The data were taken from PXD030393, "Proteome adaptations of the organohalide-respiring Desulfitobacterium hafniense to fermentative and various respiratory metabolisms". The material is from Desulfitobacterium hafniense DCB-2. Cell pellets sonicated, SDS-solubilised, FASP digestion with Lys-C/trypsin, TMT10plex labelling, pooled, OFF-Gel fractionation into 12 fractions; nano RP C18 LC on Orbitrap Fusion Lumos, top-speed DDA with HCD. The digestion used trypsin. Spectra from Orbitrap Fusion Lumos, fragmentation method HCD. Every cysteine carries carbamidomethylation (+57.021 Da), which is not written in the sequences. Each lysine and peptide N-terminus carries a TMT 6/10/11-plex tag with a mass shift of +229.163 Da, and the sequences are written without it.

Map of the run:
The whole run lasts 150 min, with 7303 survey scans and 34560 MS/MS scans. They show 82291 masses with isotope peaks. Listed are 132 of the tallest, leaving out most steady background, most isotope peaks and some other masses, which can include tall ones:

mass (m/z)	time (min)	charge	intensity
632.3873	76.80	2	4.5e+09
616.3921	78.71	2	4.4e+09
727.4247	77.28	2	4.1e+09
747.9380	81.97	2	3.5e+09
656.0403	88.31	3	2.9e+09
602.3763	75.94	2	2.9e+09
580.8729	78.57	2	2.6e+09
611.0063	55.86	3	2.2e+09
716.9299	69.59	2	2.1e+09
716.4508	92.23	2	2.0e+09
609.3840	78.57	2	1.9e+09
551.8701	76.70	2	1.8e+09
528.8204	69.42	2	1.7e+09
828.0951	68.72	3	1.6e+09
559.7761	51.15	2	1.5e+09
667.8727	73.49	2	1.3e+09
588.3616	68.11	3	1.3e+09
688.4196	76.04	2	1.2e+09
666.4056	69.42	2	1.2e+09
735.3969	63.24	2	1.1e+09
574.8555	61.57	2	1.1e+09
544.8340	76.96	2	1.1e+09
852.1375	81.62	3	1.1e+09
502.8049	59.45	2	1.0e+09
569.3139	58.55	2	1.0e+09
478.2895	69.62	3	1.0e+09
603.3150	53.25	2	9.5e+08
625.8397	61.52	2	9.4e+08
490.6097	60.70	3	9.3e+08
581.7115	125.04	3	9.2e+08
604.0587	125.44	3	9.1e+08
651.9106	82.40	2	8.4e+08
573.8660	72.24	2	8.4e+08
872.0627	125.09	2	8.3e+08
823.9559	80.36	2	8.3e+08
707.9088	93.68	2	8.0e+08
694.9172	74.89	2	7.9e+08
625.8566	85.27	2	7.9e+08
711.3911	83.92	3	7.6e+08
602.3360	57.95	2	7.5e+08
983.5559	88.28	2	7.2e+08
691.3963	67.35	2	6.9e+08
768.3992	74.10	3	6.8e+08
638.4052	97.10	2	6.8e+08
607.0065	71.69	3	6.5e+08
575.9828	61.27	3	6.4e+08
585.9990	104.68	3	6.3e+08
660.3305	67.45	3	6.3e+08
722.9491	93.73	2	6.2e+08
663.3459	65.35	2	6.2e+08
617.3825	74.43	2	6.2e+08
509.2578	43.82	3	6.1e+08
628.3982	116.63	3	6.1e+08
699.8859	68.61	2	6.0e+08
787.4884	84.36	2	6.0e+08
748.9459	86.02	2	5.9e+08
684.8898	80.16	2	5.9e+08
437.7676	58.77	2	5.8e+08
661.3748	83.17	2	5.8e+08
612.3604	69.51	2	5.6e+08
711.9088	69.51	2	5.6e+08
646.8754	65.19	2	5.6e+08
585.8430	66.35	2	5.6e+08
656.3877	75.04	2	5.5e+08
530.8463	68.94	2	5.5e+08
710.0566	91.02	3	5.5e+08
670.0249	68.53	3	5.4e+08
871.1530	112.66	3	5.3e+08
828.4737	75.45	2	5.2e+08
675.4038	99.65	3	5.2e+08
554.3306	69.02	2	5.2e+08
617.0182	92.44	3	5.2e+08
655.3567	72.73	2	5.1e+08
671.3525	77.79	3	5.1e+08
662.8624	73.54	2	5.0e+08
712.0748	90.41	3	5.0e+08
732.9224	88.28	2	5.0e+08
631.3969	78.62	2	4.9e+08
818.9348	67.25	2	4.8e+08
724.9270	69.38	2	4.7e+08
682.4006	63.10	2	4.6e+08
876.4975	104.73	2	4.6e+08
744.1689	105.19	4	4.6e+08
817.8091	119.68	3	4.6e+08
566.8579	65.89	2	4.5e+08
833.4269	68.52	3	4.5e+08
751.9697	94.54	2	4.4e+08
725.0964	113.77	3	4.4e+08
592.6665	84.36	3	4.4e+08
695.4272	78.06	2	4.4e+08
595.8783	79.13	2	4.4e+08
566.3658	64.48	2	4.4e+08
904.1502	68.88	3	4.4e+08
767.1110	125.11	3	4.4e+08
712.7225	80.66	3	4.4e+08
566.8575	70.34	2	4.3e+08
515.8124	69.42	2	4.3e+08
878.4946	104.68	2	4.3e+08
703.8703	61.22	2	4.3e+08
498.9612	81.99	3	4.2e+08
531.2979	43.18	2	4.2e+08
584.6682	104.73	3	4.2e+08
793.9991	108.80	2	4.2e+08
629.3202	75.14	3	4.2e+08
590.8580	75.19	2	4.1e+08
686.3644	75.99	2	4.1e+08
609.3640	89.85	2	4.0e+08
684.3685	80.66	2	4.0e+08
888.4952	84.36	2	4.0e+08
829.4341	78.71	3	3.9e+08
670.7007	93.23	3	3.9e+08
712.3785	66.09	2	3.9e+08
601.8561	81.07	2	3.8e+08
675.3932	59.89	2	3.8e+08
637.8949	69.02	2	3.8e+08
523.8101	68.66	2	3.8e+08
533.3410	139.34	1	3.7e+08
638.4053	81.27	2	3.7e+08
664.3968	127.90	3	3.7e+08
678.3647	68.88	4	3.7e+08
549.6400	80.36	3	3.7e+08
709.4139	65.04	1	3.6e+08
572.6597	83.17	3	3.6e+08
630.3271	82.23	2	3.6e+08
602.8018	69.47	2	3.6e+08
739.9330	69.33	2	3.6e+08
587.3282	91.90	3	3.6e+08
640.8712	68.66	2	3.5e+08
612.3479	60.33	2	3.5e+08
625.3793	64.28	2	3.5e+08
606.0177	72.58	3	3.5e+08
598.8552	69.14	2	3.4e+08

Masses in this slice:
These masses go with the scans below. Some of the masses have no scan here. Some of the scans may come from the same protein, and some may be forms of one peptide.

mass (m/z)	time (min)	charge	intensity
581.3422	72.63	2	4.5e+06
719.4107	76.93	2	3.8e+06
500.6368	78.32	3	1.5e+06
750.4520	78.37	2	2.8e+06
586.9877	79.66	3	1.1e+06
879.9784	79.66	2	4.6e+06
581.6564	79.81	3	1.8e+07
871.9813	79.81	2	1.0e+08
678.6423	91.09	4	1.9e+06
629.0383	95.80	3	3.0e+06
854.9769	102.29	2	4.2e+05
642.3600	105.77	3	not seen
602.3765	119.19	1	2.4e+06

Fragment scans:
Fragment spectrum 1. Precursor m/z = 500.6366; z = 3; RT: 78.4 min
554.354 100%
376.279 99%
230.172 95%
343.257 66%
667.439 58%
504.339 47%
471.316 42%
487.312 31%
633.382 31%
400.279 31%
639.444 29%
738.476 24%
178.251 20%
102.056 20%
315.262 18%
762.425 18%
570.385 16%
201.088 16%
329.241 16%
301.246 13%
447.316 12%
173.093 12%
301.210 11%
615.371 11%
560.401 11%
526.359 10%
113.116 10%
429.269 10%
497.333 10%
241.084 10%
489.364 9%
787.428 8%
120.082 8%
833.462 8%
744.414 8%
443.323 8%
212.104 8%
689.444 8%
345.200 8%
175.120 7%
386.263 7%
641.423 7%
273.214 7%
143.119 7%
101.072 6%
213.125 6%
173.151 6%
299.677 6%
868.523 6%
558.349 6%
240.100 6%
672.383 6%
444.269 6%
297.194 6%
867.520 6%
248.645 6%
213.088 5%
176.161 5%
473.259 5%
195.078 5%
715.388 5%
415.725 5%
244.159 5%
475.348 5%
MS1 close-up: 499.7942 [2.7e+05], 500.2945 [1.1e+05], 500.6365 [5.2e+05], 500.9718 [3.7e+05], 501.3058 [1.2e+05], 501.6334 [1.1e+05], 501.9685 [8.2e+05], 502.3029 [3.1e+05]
Explained peaks:
ion	m/z
y1 +K	376.279
y2 +Q	504.339
y3 +E	633.382
y4 +E	762.425
y5 +A	833.462
b1 +L	343.257
b3 +PG	497.333
b4 +G	554.354
b5 +I	667.439
b6 +A	738.476
b7 +E	867.520
y2-17	487.312
y2-17(2+)	244.159
y3-18	615.371
y4-18	744.414
a1	315.262
a4	526.359
a5	639.444
internal AE-28	173.093
internal AE	201.088
internal PGG	212.104
Imm-Q	101.072
Imm-E	102.056
tag ion	230.172
b7 isotope	868.523
Sequence: LPGGIAEEQK
Conf.: 99%

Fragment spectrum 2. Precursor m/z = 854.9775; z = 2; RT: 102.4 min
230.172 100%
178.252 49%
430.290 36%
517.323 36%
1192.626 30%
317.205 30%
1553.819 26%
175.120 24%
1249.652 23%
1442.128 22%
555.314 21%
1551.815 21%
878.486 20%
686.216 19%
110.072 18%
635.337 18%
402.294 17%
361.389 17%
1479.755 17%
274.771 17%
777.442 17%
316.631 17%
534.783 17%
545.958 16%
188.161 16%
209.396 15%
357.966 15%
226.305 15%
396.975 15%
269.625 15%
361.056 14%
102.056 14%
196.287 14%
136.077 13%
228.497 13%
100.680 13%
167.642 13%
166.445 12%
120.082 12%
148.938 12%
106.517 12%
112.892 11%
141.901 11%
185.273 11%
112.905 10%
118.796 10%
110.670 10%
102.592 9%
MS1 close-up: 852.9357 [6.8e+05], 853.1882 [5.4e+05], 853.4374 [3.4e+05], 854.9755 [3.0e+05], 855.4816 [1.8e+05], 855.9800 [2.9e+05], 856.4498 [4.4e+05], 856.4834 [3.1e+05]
Explained peaks:
ion	m/z
y1 +R	175.120
y10	1192.626
b1 +S	317.205
b2 +L	430.290
b3 +S	517.323
b5 +PY	777.442
b6 +T	878.486
b9 +LEE	1249.652
a2	402.294
Imm-E	102.056
Imm-Y	136.077
tag ion	230.172
Sequence: SLSPYTLEEVVSR
Conf.: 99%

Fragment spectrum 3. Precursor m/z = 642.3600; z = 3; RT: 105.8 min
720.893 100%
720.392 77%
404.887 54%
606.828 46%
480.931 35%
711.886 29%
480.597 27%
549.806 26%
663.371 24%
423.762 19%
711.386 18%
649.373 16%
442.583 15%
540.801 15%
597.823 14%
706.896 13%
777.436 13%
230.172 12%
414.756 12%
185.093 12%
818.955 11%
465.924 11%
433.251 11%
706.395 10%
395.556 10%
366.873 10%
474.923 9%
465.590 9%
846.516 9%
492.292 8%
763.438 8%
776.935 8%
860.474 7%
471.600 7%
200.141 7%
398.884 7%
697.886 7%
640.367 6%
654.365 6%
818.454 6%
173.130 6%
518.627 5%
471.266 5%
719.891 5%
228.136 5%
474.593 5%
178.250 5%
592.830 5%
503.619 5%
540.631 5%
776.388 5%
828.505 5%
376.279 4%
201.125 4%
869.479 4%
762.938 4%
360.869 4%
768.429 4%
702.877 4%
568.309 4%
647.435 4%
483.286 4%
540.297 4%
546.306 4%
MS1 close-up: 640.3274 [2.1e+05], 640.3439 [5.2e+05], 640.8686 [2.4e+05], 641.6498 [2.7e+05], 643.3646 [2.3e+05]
Explained peaks:
ion	m/z
y1 +K	376.279
y4 +SAL	647.435
y10(2+)	719.891
b5	776.388
tag ion	230.172
Sequence: SLGCEIM(ox)EISALK
Conf.: 55%

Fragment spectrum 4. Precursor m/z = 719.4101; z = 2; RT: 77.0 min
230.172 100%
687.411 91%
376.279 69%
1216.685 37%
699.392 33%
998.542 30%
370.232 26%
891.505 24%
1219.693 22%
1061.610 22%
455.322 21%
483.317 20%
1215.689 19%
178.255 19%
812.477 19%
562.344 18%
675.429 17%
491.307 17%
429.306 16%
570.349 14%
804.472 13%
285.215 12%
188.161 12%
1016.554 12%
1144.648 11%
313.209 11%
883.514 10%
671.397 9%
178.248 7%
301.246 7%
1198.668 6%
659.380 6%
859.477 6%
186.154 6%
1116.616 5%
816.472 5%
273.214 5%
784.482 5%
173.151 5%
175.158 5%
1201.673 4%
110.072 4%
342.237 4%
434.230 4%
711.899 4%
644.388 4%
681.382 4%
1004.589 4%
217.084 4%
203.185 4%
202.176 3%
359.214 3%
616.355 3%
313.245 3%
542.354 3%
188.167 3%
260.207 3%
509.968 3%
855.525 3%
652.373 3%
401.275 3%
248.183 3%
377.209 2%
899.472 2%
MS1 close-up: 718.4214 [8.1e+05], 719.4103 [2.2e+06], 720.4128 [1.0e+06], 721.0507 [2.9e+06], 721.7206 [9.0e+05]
Explained peaks:
ion	m/z
y1 +K	376.279
y2 +D	491.307
y3 +A	562.344
y4 +L	675.429
y5 +E	804.472
y6 +S	891.505
y7 +I	1004.589
y8 +G	1061.610
b1 +M(ox)	377.209
b2 +G	434.230
b2-64	370.232
b3-64	483.317
b4-64	570.349
b5-64	699.392
b6-64	812.477
b7-64	883.514
b8-64	998.542
precursor-64(2+)	687.411
tag ion	230.172
Sequence: M(ox)GISELADK
Conf.: 99%

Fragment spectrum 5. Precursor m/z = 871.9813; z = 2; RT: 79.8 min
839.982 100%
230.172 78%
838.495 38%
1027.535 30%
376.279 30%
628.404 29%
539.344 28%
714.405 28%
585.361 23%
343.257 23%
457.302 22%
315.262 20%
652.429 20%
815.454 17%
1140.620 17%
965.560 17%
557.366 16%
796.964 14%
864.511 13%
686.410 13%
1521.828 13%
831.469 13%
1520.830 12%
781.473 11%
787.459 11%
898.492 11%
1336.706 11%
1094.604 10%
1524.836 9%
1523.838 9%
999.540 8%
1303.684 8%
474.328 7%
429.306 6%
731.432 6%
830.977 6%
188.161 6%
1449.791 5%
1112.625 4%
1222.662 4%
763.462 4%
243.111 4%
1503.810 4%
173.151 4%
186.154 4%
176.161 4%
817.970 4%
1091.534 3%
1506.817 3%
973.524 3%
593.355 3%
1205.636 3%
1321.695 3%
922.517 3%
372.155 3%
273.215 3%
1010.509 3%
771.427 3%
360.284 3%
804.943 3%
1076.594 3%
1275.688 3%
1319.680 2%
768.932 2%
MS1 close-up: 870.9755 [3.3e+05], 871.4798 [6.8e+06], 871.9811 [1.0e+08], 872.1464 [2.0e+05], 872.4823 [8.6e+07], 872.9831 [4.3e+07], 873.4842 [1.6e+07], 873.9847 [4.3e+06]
Explained peaks:
ion	m/z
y1 +K	376.279
y2 +Y	539.344
y3 +L	652.429
y4 +E	781.473
b1 +L	343.257
b2 +N	457.302
b3 +Q	585.361
b4 +E	714.405
b5 +T	815.454
b7 +M(ox)E	1091.534
y4-18	763.462
y5-64	864.511
y6-64	965.560
y7-64	1094.604
y8-64	1222.662
y9-64	1336.706
b6-64	898.492
b7-64	1027.535
b8-64	1140.620
b9-64	1303.684
a1	315.262
a2	429.306
a3	557.366
a4	686.410
a5	787.459
precursor-64(2+)	839.982
internal NQE	372.155
tag ion	230.172
Sequence: LNQETM(ox)ELYK
Conf.: 99%

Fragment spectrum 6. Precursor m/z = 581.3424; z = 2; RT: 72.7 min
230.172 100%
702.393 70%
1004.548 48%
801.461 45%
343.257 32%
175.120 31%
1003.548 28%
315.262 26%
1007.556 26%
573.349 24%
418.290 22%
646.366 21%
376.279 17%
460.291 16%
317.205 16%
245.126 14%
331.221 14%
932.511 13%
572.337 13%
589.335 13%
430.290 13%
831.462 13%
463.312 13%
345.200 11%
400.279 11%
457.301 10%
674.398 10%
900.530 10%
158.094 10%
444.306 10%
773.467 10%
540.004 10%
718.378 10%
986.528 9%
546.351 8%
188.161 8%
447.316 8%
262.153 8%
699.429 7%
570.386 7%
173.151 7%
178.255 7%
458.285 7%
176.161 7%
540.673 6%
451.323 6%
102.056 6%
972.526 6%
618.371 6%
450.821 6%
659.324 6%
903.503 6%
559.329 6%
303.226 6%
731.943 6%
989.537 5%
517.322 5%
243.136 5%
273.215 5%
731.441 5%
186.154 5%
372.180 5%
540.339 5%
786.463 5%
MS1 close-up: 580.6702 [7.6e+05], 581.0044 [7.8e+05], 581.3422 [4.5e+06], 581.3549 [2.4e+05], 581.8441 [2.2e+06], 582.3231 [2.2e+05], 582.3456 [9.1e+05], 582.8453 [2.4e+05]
Relative to scan 2, this peptide measures about 547.27 Da lighter. Shared peaks include scan 2's y1. Shifted by that mass: that scan's b6 to 331.221 (b1 here), b9 to 702.393 (b4 here).
Explained peaks:
ion	m/z
y1 +R	175.120
y2 +S	262.153
y4 +VV	460.291
y5 +E	589.335
y6 +E	718.378
y7 +L	831.462
b1 +T	331.221
b2 +L	444.306
b3 +E	573.349
b4 +E	702.393
b5 +V	801.461
b6 +V	900.530
y1-17	158.094
y2-17	245.126
a1	303.226
a4	674.398
a5	773.467
precursor-18(2+)	572.337
internal LEE	372.180
Imm-E	102.056
tag ion	230.172
Sequence: TLEEVVSR
Conf.: 99%

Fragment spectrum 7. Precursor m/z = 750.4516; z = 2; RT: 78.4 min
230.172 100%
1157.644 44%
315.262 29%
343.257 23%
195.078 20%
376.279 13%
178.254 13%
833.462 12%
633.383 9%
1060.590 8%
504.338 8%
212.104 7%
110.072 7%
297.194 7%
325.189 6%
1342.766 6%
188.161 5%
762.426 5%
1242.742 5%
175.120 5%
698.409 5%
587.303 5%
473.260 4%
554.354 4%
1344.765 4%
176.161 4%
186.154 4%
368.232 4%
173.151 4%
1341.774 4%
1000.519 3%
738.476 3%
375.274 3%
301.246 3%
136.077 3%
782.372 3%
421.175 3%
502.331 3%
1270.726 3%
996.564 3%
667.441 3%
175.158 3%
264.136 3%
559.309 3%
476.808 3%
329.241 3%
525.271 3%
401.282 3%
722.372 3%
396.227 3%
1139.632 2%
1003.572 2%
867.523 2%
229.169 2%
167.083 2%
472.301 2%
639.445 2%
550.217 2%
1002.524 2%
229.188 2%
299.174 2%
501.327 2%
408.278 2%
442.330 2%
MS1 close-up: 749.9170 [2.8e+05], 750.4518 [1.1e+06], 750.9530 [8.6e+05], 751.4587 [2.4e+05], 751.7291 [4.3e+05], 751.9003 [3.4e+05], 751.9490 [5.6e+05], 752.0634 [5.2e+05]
The same neutral mass as scan 1, at another charge and at about the same time. The peaks in common include that scan's b5, b6, b7, y1, y2, y3, y4 and y5.
Explained peaks:
ion	m/z
y1 +K	376.279
y2 +Q	504.338
y3 +E	633.383
y4 +E	762.426
y5 +A	833.462
y7 +GI	1003.572
y8 +G	1060.590
y9 +P	1157.644
b1 +L	343.257
b4 +PGG	554.354
b5 +I	667.441
b6 +A	738.476
b7 +E	867.523
b8 +E	996.564
y9-18	1139.632
a1	315.262
a5	639.445
internal PGG	212.104
internal GGIA	299.174
internal PGGI	325.189
internal PGGIA	396.227
internal PGGIAE	525.271
tag ion	230.172
Sequence: LPGGIAEEQK
Conf.: 99%

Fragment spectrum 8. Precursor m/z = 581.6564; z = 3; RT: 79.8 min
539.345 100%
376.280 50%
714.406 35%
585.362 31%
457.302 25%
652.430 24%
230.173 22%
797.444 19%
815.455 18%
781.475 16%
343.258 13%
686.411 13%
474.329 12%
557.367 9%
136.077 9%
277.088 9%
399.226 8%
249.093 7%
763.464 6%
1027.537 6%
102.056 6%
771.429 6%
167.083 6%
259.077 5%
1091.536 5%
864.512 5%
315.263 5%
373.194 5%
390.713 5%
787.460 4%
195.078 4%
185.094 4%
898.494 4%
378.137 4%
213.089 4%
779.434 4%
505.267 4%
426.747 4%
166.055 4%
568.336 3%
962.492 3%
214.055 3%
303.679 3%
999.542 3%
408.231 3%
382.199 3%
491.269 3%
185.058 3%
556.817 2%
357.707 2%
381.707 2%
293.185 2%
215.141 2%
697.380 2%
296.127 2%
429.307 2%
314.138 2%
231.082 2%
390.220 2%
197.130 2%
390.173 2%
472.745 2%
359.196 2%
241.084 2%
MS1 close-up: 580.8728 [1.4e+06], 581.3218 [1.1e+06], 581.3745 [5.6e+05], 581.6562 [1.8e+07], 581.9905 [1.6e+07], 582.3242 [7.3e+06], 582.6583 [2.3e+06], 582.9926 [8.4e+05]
The same neutral mass as scan 5, at another charge and at about the same time. The peaks in common include scan 5's b3, b4, b5, b7, y1, y2, y3 and y4.
Explained peaks:
ion	m/z
y1 +K	376.280
y2 +Y	539.345
y3 +L	652.430
y4 +E	781.475
b1 +L	343.258
b2 +N	457.302
b3 +Q	585.362
b4 +E	714.406
b5 +T	815.455
b6 +M(ox)	962.492
b7 +E	1091.536
y4-18	763.464
y5-64	864.512
b3-17	568.336
b4-17	697.380
b5-18	797.444
b6-64	898.494
b7-64	1027.537
a1	315.263
a2	429.307
a3	557.367
a4	686.411
a5	787.460
internal TM(ox)-18	231.082
internal TM(ox)	249.093
internal M(ox)E-18	259.077
internal M(ox)E	277.088
internal ETM(ox)	378.137
internal M(ox)EL	390.173
Imm-E	102.056
Imm-Y	136.077
tag ion	230.173
Sequence: LNQETM(ox)ELYK
Conf.: 99%

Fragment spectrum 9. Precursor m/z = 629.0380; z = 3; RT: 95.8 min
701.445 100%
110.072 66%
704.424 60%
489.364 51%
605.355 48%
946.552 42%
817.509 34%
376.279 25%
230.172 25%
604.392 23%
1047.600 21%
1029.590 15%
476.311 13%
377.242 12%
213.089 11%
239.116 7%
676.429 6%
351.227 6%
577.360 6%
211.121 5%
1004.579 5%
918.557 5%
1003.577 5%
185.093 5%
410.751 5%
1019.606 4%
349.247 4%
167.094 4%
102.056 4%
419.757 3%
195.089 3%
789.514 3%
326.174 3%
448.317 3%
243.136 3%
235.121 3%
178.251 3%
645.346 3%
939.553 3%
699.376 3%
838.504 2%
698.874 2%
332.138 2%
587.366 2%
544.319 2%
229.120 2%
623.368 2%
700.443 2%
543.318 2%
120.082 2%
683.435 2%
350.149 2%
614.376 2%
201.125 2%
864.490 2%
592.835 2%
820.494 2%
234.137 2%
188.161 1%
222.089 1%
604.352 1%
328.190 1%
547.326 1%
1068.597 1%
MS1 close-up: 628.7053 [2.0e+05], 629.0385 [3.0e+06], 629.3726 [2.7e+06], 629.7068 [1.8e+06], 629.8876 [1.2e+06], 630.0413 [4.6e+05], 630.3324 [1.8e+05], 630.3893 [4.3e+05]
Explained peaks:
ion	m/z
y1 +K	376.279
y2 +I	489.364
y3 +D	604.392
y4 +P	701.445
y4(2+)	351.227
y5 +H	838.504
y5(2+)	419.757
y6 +T	939.553
y7 +E	1068.597
b1 +F	377.242
b2 +V	476.311
b3 +E	605.355
b4 +V	704.424
b5 +L	817.509
b6 +E	946.552
b7 +T	1047.600
b8(2+) +H	592.835
b10(2+) +PD	698.874
y3-17	587.366
y4-18	683.435
y5-18	820.494
y5-18(2+)	410.751
b7-18	1029.590
a1	349.247
a2	448.317
a3	577.360
a4	676.429
a5	789.514
a6	918.557
a7	1019.606
precursor-17(3+)	623.368
internal PD-28	185.093
internal VE-28	201.125
internal TH-28	211.121
internal PD	213.089
internal VE	229.120
internal HP	235.121
internal TH	239.116
internal LE	243.136
internal PDI	326.174
internal VEV	328.190
internal HPD	350.149
Imm-E	102.056
Imm-H	110.072
Imm-F	120.082
tag ion	230.172
b10(2+) isotope	699.376
Sequence: FVEVLETHPDIK
Conf.: 99%

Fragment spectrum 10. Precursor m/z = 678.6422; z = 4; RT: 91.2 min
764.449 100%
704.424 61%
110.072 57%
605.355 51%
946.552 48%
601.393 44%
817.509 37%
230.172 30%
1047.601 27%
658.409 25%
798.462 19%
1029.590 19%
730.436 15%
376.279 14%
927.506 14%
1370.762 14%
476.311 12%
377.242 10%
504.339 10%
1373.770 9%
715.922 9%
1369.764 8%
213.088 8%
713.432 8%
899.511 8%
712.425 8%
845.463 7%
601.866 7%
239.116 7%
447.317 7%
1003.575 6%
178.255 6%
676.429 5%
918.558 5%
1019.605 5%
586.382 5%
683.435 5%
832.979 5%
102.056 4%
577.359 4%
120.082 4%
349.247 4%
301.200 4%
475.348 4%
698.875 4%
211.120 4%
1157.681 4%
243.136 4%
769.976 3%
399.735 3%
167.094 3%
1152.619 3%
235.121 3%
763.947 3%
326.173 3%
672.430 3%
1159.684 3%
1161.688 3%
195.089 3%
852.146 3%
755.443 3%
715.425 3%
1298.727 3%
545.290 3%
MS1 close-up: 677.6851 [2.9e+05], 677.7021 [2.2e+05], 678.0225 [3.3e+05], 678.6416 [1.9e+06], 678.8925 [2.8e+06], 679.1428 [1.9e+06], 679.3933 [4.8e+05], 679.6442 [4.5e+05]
Compared with scan 9, the neutral mass is about 826.45 Da heavier. Recurring here: that scan's b2, b3, b4, b5, b6, b7, b10(2+) and y1. Shifted by that mass, divided by the ion's charge: scan 9's y4(2+) to 764.449 (y10(2+) here), y5(2+) to 832.979 (y11(2+) here).
Explained peaks:
ion	m/z
y1 +K	376.279
y2 +A	447.317
y3 +G	504.339
y4 +P	601.393
y4(2+)	301.200
y5 +E	730.436
y6 +D	845.463
y7(2+) +K	601.866
y8(2+) +I	658.409
y9(2+) +D	715.922
y10(2+) +P	764.449
y11(2+) +H	832.979
b1 +F	377.242
b2 +V	476.311
b3 +E	605.355
b4 +V	704.424
b5 +L	817.509
b6 +E	946.552
b7 +T	1047.601
b10(2+) +HPD	698.875
y5-18	712.425
y10-18(2+)	755.443
b7-18	1029.590
a1	349.247
a3	577.359
a4	676.429
a6	918.558
a7	1019.605
internal TH-28	211.120
internal PD	213.088
internal HP	235.121
internal TH	239.116
internal LE	243.136
internal PDI	326.173
internal DIK	586.382
internal PDIK	683.435
internal IKDE	715.425
internal PDIKD	798.462
internal PDIKDE	927.506
Imm-E	102.056
Imm-H	110.072
Imm-F	120.082
tag ion	230.172
Sequence: FVEVLETHPDIKDEPGAK
Conf.: 99%

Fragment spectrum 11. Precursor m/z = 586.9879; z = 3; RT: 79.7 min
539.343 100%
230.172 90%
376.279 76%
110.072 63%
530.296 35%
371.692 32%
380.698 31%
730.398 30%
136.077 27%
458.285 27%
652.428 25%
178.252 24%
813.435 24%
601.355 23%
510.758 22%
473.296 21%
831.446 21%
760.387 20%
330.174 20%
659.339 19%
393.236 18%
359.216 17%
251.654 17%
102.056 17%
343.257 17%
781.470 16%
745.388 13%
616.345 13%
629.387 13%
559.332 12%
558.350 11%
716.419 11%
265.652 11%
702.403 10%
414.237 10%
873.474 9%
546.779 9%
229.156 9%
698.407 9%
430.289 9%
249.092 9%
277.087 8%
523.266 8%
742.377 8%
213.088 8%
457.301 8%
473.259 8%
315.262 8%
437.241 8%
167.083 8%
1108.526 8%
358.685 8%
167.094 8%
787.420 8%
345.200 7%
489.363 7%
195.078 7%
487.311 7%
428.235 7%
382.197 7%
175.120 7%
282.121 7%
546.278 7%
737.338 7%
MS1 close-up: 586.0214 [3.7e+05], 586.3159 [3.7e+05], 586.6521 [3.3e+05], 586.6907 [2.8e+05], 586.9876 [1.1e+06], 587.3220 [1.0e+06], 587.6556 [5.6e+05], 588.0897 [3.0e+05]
Against scan 5, the neutral mass is about 15.99 Da heavier. Recurring here: that scan's b1, b2, y1, y2, y3 and y4.
Explained peaks:
ion	m/z
y1 +K	376.279
y2 +Y	539.343
y3 +L	652.428
y4 +E	781.470
b1 +L	343.257
b2 +N	457.301
a1	315.262
Imm-E	102.056
Imm-Y	136.077
tag ion	230.172
Sequence: LNQETM(diox)ELYK
Conf.: 85%

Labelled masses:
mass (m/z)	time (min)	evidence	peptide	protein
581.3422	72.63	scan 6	TLEEVVSR	Ferrous iron transport protein B (B8FQ16)
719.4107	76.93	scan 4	M(ox)GISELADK	Ferrous iron transport protein B (B8FQ16)
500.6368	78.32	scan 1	LPGGIAEEQK	Ferrous iron transport protein B (B8FQ16)
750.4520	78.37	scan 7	LPGGIAEEQK	Ferrous iron transport protein B (B8FQ16)
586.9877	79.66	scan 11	LNQETM(diox)ELYK	60 kDa inner membrane insertion protein (B8G0L5)
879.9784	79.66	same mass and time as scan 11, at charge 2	LNQETM(diox)ELYK	60 kDa inner membrane insertion protein (B8G0L5)
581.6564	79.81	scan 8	LNQETM(ox)ELYK	60 kDa inner membrane insertion protein (B8G0L5)
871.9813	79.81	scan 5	LNQETM(ox)ELYK	60 kDa inner membrane insertion protein (B8G0L5)
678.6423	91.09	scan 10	FVEVLETHPDIKDEPGAK	ABC transporter related (B8FUE1)
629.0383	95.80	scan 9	FVEVLETHPDIK	ABC transporter related (B8FUE1)
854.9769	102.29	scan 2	SLSPYTLEEVVSR	Ferrous iron transport protein B (B8FQ16)
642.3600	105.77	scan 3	SLGCEIM(ox)EISALK (uncertain)	Ferrous iron transport protein B (B8FQ16), if the peptide is right
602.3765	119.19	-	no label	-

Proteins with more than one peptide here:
- Scans 1, 2, 4, 6 and 7: 4 peptides of Ferrous iron transport protein B (Dhaf_3459, B8FQ16). These scans cover residues 60-72, 148-156 and 188-197 of its 715 residues. Scan 3 may belong here too.
- Scans 9 and 10: 2 peptides of ABC transporter related (Dhaf_2528, B8FUE1). These scans cover residues 312-329 of its 580 residues.